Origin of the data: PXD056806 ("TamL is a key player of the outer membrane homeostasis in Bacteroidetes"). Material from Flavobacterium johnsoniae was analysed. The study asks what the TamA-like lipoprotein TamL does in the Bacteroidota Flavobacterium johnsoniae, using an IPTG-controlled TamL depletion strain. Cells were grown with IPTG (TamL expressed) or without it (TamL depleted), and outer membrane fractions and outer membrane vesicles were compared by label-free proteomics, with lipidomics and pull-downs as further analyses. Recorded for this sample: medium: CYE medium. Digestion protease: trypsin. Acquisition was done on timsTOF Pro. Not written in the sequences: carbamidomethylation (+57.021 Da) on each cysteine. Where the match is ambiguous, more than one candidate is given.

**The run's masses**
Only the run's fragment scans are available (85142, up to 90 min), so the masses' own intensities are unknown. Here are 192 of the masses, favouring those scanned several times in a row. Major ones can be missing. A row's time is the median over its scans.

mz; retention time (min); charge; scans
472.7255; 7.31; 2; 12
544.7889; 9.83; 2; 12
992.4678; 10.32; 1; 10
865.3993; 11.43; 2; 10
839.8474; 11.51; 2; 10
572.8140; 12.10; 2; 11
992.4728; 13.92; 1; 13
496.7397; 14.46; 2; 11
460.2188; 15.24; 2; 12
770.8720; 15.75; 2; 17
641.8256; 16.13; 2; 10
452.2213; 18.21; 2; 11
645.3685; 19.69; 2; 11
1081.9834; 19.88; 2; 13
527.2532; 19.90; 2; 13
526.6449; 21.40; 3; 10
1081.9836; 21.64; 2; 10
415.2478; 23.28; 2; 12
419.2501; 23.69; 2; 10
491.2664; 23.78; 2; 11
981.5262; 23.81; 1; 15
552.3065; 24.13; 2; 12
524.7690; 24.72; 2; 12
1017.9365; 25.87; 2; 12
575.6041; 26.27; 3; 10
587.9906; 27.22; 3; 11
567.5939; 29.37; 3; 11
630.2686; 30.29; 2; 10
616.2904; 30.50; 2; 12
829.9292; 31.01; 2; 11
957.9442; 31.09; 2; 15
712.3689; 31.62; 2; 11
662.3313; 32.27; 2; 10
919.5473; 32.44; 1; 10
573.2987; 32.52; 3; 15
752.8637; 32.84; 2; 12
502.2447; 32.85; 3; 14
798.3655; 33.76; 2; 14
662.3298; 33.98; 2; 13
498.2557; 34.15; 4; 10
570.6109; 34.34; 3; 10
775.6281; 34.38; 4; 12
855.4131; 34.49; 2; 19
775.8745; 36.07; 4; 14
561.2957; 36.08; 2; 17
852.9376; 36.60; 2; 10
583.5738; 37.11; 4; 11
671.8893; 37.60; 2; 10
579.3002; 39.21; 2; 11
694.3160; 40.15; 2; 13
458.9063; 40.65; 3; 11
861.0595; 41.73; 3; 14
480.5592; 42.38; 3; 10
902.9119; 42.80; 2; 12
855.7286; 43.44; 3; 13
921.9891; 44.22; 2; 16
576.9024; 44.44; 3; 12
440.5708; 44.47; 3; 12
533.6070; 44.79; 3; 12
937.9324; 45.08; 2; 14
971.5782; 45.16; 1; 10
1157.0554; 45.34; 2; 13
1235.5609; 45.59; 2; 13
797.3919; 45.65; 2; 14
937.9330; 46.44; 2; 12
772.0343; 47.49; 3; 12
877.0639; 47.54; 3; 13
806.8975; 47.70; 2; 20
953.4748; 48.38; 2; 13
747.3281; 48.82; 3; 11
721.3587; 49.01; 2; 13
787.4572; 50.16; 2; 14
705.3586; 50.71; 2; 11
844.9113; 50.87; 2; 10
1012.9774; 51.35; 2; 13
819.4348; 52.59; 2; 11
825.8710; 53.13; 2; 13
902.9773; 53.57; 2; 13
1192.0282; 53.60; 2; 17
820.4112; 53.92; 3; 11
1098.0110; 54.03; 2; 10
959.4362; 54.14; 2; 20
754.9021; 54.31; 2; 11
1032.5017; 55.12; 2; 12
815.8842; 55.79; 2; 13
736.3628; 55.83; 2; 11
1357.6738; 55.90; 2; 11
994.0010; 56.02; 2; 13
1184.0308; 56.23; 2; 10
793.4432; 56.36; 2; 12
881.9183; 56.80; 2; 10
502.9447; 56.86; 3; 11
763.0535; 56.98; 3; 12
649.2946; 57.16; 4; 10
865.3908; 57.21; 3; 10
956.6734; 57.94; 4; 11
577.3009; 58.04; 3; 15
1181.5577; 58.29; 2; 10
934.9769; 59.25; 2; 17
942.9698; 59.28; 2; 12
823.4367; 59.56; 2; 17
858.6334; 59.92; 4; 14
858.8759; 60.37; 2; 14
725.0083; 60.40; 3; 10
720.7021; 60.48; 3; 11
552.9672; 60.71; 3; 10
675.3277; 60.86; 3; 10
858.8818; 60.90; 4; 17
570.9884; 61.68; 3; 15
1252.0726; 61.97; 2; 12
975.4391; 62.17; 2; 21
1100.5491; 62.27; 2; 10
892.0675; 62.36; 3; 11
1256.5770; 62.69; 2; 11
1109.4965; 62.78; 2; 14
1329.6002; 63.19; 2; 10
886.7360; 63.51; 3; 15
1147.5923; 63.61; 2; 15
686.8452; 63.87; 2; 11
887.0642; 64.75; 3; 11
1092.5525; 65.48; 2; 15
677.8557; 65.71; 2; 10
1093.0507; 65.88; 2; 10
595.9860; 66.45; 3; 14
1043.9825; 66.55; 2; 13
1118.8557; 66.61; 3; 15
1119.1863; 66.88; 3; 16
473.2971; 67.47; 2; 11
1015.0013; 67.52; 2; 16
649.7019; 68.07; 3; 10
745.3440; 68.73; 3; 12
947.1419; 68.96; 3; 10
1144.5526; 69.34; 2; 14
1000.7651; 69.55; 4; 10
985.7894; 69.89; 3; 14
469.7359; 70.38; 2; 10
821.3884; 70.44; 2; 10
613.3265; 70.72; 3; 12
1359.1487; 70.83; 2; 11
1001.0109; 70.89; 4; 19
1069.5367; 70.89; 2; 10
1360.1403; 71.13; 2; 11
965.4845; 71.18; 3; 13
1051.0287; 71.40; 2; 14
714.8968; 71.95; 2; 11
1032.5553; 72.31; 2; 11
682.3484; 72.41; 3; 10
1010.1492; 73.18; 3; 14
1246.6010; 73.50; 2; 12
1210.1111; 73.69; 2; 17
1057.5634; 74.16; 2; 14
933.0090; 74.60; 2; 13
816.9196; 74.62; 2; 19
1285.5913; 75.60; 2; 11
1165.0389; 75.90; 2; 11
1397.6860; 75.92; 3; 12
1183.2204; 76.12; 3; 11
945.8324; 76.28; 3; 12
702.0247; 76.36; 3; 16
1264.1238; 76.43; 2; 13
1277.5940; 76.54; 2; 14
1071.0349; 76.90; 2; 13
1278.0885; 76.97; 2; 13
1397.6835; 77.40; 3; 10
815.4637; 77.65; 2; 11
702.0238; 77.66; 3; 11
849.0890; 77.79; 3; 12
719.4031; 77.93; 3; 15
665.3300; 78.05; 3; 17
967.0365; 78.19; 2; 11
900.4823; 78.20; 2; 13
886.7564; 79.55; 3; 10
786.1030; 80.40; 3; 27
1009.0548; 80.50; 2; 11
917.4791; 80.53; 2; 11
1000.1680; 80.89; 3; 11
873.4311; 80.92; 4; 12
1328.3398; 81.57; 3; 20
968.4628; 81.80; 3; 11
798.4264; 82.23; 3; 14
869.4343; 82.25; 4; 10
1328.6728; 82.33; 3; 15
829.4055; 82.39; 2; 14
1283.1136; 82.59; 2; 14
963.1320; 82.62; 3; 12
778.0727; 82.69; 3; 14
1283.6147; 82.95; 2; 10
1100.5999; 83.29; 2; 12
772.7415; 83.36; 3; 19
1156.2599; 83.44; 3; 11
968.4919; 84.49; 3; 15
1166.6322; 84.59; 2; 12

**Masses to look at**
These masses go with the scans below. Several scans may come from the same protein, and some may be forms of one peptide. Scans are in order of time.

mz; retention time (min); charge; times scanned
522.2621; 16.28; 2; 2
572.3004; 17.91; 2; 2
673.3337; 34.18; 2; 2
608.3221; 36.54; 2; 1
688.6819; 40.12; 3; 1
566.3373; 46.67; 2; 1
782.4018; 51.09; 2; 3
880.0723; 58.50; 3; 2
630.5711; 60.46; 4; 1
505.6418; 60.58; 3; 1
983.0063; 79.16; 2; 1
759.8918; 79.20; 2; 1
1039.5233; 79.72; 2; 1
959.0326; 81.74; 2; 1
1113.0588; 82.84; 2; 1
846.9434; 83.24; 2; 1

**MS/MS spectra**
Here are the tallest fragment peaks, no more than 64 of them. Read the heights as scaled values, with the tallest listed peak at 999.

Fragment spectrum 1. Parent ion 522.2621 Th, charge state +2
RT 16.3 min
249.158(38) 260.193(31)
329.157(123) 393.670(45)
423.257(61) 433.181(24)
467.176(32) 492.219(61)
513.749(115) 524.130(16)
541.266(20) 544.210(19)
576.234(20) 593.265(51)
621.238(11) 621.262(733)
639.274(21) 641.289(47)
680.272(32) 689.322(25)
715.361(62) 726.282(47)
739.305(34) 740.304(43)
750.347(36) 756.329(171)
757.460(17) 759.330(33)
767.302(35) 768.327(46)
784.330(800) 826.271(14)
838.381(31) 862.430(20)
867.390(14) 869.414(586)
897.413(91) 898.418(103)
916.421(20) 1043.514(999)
Fragment assignments:
ion	m/z
y2	260.193
y3	423.257
y5	715.361
b3	329.157
b4	492.219
b5	621.262
b6	784.330
b7	897.413
y7-H2O	869.414
b6-NH3	767.302
a5	593.265
a6	756.329
precursor-NH3(2+)	513.749
precursor	1043.514
b7 isotope	898.418
Proposed sequence: RGDYEYIK, very strong
Source protein: Pimeloyl-ACP methyl ester carboxylesterase (SAMN05444388_10199, A0A1M5FTS3)

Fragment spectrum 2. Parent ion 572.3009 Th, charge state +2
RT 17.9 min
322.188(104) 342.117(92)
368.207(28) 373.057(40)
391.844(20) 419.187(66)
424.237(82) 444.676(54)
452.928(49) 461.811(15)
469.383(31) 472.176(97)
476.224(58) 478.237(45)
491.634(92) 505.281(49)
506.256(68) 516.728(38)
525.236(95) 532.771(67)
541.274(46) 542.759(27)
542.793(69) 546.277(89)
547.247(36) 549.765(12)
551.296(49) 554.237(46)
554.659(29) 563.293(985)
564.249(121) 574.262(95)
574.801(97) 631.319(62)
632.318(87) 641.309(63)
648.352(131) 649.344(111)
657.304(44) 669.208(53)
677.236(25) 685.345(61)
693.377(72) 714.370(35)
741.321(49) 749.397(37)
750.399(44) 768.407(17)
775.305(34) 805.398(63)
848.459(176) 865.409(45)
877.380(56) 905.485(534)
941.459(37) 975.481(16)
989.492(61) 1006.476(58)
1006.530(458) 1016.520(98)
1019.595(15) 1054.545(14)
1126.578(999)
Fragment assignments:
ion	m/z
y2	322.188
y4	551.296
y5	648.352
y6	749.397
y7	848.459
y8	905.485
y9	1006.530
y5-NH3	631.319
y9-NH3	989.492
b5-H2O	478.237
b8-NH3	805.398
precursor-H2O(2+)	563.293
Proposed sequence: HTGVTPQTFR, very strong
Source protein: Transcriptional regulator, AraC family (Fjoh_2992, A5FFK1)

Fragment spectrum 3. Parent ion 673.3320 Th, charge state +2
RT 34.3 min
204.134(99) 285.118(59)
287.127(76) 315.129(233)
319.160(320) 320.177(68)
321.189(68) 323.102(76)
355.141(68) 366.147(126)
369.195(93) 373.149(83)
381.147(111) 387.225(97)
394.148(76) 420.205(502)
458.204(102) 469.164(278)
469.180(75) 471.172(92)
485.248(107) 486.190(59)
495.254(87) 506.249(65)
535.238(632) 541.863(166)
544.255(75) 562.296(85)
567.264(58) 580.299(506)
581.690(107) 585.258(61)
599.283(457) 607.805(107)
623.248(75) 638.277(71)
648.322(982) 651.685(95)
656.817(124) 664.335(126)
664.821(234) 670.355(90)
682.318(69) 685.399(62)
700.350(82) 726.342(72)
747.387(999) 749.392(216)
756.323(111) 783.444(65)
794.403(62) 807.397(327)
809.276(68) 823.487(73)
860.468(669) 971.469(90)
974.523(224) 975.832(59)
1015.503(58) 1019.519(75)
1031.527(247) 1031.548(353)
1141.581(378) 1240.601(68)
Fragment assignments: none made
Proposed sequence: no confident match

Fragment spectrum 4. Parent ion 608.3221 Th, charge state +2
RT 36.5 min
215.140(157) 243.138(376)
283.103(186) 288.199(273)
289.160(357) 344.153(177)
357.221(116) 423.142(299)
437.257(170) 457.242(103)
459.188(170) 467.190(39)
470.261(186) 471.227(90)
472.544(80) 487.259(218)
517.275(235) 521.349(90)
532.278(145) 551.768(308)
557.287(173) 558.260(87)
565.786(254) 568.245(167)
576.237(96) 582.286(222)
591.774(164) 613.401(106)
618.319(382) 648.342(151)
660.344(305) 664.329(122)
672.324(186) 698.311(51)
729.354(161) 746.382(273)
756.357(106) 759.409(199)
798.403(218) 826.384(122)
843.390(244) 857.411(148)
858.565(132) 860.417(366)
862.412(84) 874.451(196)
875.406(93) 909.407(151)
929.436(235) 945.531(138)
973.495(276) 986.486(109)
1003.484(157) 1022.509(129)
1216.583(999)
Fragment assignments:
ion	m/z
y2	288.199
y4	517.275
y5	618.319
y6	746.382
y7	860.417
y8	973.495
y8(2+)	487.259
b2	243.138
b4	470.261
y6-NH3	729.354
y7-NH3	843.390
a2	215.140
internal LNQT	457.242
Proposed sequence: ELLNQTNDLR, very strong
Source protein: Transcriptional regulator, AraC family (Fjoh_2992, A5FFK1)

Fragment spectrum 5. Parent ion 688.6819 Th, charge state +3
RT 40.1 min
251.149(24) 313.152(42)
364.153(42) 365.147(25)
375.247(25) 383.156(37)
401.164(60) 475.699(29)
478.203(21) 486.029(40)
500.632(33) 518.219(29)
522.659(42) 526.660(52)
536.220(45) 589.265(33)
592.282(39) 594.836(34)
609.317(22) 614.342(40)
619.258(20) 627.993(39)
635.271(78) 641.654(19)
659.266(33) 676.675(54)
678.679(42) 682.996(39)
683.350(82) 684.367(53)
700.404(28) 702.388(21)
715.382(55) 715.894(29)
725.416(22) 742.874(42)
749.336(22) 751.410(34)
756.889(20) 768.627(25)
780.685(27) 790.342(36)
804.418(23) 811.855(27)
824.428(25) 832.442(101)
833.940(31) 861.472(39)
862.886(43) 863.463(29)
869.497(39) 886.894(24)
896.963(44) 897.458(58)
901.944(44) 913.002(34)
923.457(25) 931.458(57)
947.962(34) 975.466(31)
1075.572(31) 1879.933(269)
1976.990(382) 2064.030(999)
Fragment assignments:
ion	m/z
y7	861.472
y12(2+)	715.382
y14(2+)	832.442
y15(2+)	896.963
y16	1879.933
y17	1976.990
b4	401.164
b6	635.271
y16-H2O(2+)	931.458
b4-H2O	383.156
precursor-NH3(3+)	682.996
precursor	2064.030
internal EYA	364.153
y15(2+) isotope	897.458
Proposed sequence: SPSEYANQLNVHVNHLNK, strong
Source protein: Transcriptional regulator, AraC family (SAMN05444388_10156, A0A1M5FQV7)

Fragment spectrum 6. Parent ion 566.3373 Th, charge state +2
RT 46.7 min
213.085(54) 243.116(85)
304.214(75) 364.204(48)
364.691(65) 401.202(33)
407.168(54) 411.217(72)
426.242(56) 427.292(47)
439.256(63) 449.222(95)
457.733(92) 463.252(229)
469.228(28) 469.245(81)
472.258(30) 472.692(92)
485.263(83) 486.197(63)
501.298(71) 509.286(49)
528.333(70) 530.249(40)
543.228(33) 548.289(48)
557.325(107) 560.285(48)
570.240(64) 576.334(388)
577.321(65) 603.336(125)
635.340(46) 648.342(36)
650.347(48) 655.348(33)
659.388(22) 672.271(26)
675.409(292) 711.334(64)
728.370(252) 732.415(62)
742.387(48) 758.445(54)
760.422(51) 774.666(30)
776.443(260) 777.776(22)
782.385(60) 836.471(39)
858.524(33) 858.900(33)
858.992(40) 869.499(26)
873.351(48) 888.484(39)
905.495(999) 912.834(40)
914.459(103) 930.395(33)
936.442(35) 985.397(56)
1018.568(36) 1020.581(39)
Fragment assignments:
ion	m/z
y4	463.252
y5	576.334
y6	675.409
y7	776.443
y8	905.495
y9	1018.568
y7-H2O	758.445
y8-NH3	888.484
b4-H2O	439.256
precursor-H2O(2+)	557.325
Proposed sequence: LLETVITQSK, very strong
Source protein: histidine kinase (SAMN05444388_102512, A0A1M6WU72)

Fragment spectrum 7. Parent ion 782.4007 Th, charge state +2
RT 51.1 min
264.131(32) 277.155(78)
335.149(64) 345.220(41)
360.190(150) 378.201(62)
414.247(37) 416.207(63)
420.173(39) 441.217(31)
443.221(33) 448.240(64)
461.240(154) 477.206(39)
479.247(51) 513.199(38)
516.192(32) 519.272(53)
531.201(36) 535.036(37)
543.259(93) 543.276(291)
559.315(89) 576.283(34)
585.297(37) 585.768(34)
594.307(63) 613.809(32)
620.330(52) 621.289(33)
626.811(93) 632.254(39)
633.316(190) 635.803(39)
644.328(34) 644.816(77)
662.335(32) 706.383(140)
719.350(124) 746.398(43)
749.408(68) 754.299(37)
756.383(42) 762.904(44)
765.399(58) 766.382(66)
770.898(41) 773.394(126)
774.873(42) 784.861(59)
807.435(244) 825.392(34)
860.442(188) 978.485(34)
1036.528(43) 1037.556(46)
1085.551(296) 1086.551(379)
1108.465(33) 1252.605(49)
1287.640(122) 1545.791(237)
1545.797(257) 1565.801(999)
Fragment assignments:
ion	m/z
y2	335.149
y3	448.240
y4	519.272
y5	633.316
y6	746.398
y7	860.442
y9	1085.551
y9(2+)	543.276
y11	1287.640
y11(2+)	644.328
b2	277.155
b3	378.201
b4	479.247
y10-NH3(2+)	585.297
y11-NH3(2+)	635.803
b3-H2O	360.190
b4-H2O	461.240
precursor-H2O(2+)	773.394
y9 isotope	1086.551
Proposed sequence: LYTTPQNLNAICR, very strong
Source protein: Transcriptional regulator, AraC family (Fjoh_2992, A5FFK1)

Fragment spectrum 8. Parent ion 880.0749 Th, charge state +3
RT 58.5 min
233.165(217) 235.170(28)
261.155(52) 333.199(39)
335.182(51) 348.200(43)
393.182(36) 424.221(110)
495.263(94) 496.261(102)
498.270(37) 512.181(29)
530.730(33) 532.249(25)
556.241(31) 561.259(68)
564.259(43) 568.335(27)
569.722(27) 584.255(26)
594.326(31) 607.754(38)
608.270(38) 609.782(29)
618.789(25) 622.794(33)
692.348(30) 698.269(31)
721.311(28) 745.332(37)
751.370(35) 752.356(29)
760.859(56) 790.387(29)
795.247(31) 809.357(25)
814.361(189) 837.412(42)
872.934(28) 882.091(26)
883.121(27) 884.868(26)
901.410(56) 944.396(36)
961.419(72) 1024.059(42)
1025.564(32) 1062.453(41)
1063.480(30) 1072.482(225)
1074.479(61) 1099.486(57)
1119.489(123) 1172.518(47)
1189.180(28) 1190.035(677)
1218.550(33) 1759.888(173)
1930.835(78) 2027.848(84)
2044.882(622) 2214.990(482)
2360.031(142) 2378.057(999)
Fragment assignments:
ion	m/z
y6	564.259
y8	814.361
y9	961.419
y11	1119.489
y12	1218.550
y12(2+)	609.782
y18(2+)	901.410
y19	1930.835
y20	2044.882
y21(2+)	1072.482
y22	2214.990
y23	2378.057
b2	261.155
b3	424.221
b4	495.263
b5	594.326
b7	837.412
y9-NH3	944.396
y20-NH3	2027.848
y21-H2O(2+)	1063.480
y22-NH3(2+)	1099.486
y23-H2O	2360.031
b11-NH3(2+)	608.270
b14-H2O(2+)	751.370
a2	233.165
Proposed sequence: FIYAVNENGSHSTVSAFSYDSASGK, strong
Source protein: 6-phosphogluconolactonase (Fjoh_2451, A5FH49)

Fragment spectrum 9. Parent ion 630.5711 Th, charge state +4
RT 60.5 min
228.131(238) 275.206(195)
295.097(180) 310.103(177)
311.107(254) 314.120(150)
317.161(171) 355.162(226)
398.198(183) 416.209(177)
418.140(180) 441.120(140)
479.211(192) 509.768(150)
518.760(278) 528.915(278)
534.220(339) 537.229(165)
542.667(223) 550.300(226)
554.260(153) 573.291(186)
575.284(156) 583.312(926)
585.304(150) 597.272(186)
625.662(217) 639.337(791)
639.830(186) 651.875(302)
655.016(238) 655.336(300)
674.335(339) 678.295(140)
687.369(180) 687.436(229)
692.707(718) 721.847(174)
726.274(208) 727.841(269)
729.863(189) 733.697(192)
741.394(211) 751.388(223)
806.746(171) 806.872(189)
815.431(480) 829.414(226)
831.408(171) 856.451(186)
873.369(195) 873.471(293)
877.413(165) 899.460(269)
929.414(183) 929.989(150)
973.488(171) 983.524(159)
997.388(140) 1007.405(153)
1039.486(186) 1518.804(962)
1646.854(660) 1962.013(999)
Fragment assignments:
ion	m/z
y6	585.304
y9	899.460
y10(2+)	518.760
y12(2+)	639.337
y14	1518.804
y15	1646.854
y16(2+)	873.471
y17(3+)	625.662
y18	1962.013
y10-H2O(2+)	509.768
y13-NH3(2+)	687.369
y14-NH3(2+)	751.388
y15-NH3(2+)	815.431
Proposed sequence: NADGSISEVQQLIQHEGKGPNAAR, strong
Source protein: 6-phosphogluconolactonase (Fjoh_2451, A5FH49)

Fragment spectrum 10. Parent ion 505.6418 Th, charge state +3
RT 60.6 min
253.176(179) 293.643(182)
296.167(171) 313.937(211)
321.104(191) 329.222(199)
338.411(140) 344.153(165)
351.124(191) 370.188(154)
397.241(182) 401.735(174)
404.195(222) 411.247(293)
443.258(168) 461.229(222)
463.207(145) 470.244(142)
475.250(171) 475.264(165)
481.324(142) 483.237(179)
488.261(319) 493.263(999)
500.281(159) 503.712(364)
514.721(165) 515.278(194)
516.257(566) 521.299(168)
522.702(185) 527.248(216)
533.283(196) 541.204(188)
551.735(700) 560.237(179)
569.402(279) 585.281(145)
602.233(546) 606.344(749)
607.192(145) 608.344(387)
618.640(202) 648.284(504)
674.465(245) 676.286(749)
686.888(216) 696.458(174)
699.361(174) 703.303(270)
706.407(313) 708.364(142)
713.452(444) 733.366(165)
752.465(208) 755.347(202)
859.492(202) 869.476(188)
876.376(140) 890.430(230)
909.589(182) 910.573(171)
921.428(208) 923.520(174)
Fragment assignments:
ion	m/z
y5	493.263
y6	606.344
y8(2+)	401.735
y9	859.492
b5	569.402
b7	713.452
b9	909.589
y5-H2O	475.250
y11-H2O(2+)	521.299
b8-NH3(2+)	397.241
Proposed sequence: LKITLSGPVITTGSK, strong
Source protein: Lipoprotein (SAMN05444388_103246, A0A1M5KWX8)

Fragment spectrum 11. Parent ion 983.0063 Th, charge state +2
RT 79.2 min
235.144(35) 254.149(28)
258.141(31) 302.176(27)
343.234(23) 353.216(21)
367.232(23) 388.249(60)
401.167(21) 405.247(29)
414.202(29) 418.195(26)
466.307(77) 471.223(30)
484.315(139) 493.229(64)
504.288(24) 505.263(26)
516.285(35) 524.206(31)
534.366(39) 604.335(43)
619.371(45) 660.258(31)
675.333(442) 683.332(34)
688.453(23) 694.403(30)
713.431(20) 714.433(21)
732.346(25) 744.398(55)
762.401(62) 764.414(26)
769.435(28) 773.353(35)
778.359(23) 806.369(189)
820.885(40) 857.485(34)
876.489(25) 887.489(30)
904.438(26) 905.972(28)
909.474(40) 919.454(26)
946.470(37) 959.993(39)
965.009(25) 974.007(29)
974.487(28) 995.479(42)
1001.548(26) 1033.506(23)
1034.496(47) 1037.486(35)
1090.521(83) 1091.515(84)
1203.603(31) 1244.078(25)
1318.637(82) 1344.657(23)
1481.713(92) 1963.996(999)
Fragment assignments: none made
Proposed sequence: not identified

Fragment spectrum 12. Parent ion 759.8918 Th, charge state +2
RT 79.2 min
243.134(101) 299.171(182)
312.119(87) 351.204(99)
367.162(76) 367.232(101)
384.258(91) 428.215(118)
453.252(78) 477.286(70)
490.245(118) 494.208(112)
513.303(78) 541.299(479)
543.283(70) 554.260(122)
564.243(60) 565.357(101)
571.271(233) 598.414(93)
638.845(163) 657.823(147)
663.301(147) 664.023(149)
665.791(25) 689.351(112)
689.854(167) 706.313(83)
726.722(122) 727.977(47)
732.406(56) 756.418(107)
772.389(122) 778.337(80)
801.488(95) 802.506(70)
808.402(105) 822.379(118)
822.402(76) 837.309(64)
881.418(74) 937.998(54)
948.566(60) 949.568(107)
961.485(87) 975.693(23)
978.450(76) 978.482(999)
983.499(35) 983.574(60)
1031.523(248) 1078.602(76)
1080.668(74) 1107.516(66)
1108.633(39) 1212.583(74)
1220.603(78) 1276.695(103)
Fragment assignments:
ion	m/z
y3	490.245
y6	881.418
y7	978.482
y8	1107.516
y8(2+)	554.260
y9	1220.603
b3	299.171
b5	541.299
a5	513.303
Proposed sequence: ALNIEPPFFWER, strong
Source protein: Uncharacterized damage-inducible protein DinB (Forms a four-helix bundle) (SAMN05444388_10918, A0A1M6P7E5)

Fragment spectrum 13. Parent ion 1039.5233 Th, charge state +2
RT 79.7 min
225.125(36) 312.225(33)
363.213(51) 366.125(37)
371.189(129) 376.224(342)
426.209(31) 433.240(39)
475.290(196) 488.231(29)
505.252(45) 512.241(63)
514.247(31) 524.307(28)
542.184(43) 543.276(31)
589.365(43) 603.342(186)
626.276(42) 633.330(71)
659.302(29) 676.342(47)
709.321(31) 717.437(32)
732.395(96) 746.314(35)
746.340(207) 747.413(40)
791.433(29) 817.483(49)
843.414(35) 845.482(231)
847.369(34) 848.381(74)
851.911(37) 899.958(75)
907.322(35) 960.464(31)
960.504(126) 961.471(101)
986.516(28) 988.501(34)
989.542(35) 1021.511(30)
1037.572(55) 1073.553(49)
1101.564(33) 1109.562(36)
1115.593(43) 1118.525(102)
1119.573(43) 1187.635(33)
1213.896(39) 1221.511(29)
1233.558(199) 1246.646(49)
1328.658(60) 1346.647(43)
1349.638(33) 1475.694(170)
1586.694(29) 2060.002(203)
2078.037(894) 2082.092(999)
Fragment assignments:
ion	m/z
y4	512.241
y5	659.302
y6	746.340
y7	847.369
y8	960.464
y10	1118.525
y11	1233.558
y12	1346.647
y13	1475.694
y15(2+)	851.911
b3	376.224
b4	475.290
b5	603.342
b6	732.395
b7	845.482
b8	960.504
y12-H2O	1328.658
y14-NH3	1586.694
y15-NH3(2+)	843.414
y16-NH3(2+)	899.958
b10-NH3	1101.564
a7	817.483
precursor	2078.037
Proposed sequence: VYLVQELDGTLTSFSYDK, very strong
Source protein: 6-phosphogluconolactonase (Fjoh_2451, A5FH49)

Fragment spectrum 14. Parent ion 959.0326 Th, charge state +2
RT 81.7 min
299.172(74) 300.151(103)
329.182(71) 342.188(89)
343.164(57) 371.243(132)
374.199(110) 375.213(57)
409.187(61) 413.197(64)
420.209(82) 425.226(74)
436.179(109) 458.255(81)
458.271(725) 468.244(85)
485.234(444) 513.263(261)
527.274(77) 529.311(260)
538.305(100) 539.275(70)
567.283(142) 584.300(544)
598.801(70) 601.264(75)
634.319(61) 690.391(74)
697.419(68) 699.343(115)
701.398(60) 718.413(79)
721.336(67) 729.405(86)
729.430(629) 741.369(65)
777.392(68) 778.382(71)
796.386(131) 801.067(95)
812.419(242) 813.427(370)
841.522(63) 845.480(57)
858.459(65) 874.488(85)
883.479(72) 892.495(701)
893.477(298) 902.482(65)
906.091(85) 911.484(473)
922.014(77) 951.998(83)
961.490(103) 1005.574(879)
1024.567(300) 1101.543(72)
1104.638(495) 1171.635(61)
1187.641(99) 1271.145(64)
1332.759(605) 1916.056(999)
Fragment assignments: none made
Proposed sequence: unassigned
A peptide near this m/z would explain some peaks: ADLGQVDLVIYSLASPVR/2 at m/z 958.53, with y3 371.243, y4 458.271, b5 485.234, y5 529.311, b6 584.300, y7 729.430, b8 812.419, b9 911.484, y9 1005.574, b10 1024.567, y10 1104.638, y12 1332.759

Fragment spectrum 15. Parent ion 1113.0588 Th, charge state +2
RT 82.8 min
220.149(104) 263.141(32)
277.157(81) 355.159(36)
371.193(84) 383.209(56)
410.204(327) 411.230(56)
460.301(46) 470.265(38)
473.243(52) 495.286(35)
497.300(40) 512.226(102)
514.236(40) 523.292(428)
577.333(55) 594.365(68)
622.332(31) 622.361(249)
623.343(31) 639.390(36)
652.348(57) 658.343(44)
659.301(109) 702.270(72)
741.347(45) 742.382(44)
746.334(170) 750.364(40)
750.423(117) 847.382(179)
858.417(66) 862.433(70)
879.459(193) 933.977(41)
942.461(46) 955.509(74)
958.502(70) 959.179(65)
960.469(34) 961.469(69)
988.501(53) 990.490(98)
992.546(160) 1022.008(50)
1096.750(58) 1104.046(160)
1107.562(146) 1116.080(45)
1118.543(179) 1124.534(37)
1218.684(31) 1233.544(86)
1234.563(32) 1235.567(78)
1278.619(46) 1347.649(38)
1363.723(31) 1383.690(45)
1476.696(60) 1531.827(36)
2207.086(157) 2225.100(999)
Compared with scan 13, this peptide measures about 147.07 Da heavier. Shared peaks include that scan's y5, y6, y7, y8, y10 and y11. Moved by the same mass: that scan's b3 to 523.292 (b4 here), b4 to 622.361 (b5 here), b5 to 750.423 (b6 here), b6 to 879.459 (b7 here), b7 to 992.546 (b8 here).
Fragment assignments:
ion	m/z
y4	512.226
y5	659.301
y6	746.334
y7	847.382
y8	960.469
y10	1118.543
y11	1233.544
b3	410.204
b4	523.292
b5	622.361
b6	750.423
b7	879.459
b8	992.546
b9	1107.562
y8-H2O	942.461
b7-NH3	862.433
a5	594.365
precursor-H2O(2+)	1104.046
precursor	2225.100
internal QEL	371.193
Proposed sequence: FVYLVQELDGTLTSFSYDK, very strong
Source protein: 6-phosphogluconolactonase (Fjoh_2451, A5FH49)

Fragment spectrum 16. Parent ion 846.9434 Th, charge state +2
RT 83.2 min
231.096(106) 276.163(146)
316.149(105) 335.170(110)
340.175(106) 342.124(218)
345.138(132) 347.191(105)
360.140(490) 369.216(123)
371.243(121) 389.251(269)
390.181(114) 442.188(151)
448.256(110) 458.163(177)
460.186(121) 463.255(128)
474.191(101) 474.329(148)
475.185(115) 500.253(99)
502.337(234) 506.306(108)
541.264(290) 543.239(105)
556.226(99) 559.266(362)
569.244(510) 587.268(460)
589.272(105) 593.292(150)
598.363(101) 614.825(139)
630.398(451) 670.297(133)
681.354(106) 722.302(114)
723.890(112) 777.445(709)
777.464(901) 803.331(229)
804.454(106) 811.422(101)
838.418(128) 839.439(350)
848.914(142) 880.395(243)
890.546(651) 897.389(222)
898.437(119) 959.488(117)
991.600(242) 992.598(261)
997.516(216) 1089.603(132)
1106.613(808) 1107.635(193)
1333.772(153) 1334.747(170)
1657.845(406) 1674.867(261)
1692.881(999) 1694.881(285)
Fragment assignments:
ion	m/z
y2	276.163
y3	389.251
y4	502.337
y5	630.398
y6	777.464
y7	890.546
y8	991.600
y9	1106.613
y11	1333.772
b2	231.096
b3	360.140
b4	474.191
b5	587.268
b7	803.331
y3-H2O	371.243
y9-NH3	1089.603
b3-H2O	342.124
precursor-NH3(2+)	838.418
precursor	1692.881
y8 isotope	992.598
Proposed sequence: ETENIDTLFQLLTR, very strong
Source protein: Transcriptional regulator, AraC family (Fjoh_2992, A5FFK1)

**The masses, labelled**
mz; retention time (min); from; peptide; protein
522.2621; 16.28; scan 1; RGDYEYIK; Pimeloyl-ACP methyl ester carboxylesterase (A0A1M5FTS3)
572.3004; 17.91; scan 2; HTGVTPQTFR; Transcriptional regulator, AraC family (A5FFK1)
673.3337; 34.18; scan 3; no label; -
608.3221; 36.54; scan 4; ELLNQTNDLR; Transcriptional regulator, AraC family (A5FFK1)
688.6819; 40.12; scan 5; SPSEYANQLNVHVNHLNK; Transcriptional regulator, AraC family (A0A1M5FQV7)
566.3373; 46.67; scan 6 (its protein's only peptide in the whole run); LLETVITQSK; histidine kinase (A0A1M6WU72) (rests on one peptide)
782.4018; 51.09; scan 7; LYTTPQNLNAICR; Transcriptional regulator, AraC family (A5FFK1)
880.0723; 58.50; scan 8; FIYAVNENGSHSTVSAFSYDSASGK; 6-phosphogluconolactonase (A5FH49)
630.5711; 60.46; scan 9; NADGSISEVQQLIQHEGKGPNAAR; 6-phosphogluconolactonase (A5FH49)
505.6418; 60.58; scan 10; LKITLSGPVITTGSK; Lipoprotein (A0A1M5KWX8)
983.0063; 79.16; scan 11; no label; -
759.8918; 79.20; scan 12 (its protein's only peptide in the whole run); ALNIEPPFFWER; Uncharacterized damage-inducible protein DinB (Forms a four-helix bundle) (A0A1M6P7E5) (rests on one peptide)
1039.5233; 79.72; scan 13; VYLVQELDGTLTSFSYDK; 6-phosphogluconolactonase (A5FH49)
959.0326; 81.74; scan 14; no label; -
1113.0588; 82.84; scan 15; FVYLVQELDGTLTSFSYDK; 6-phosphogluconolactonase (A5FH49)
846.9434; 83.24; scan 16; ETENIDTLFQLLTR; Transcriptional regulator, AraC family (A5FFK1)

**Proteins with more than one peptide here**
- Scans 2, 4, 7 and 16: 4 peptides of Transcriptional regulator, AraC family (Fjoh_2992, A5FFK1). These scans cover residues 118-131, 172-181, 191-203 and 255-264 of its 266 residues.
- Scans 8, 9, 13 and 15: 4 peptides of 6-phosphogluconolactonase (Fjoh_2451, A5FH49). These scans cover residues 74-98, 138-161 and 228-246 of its 370 residues.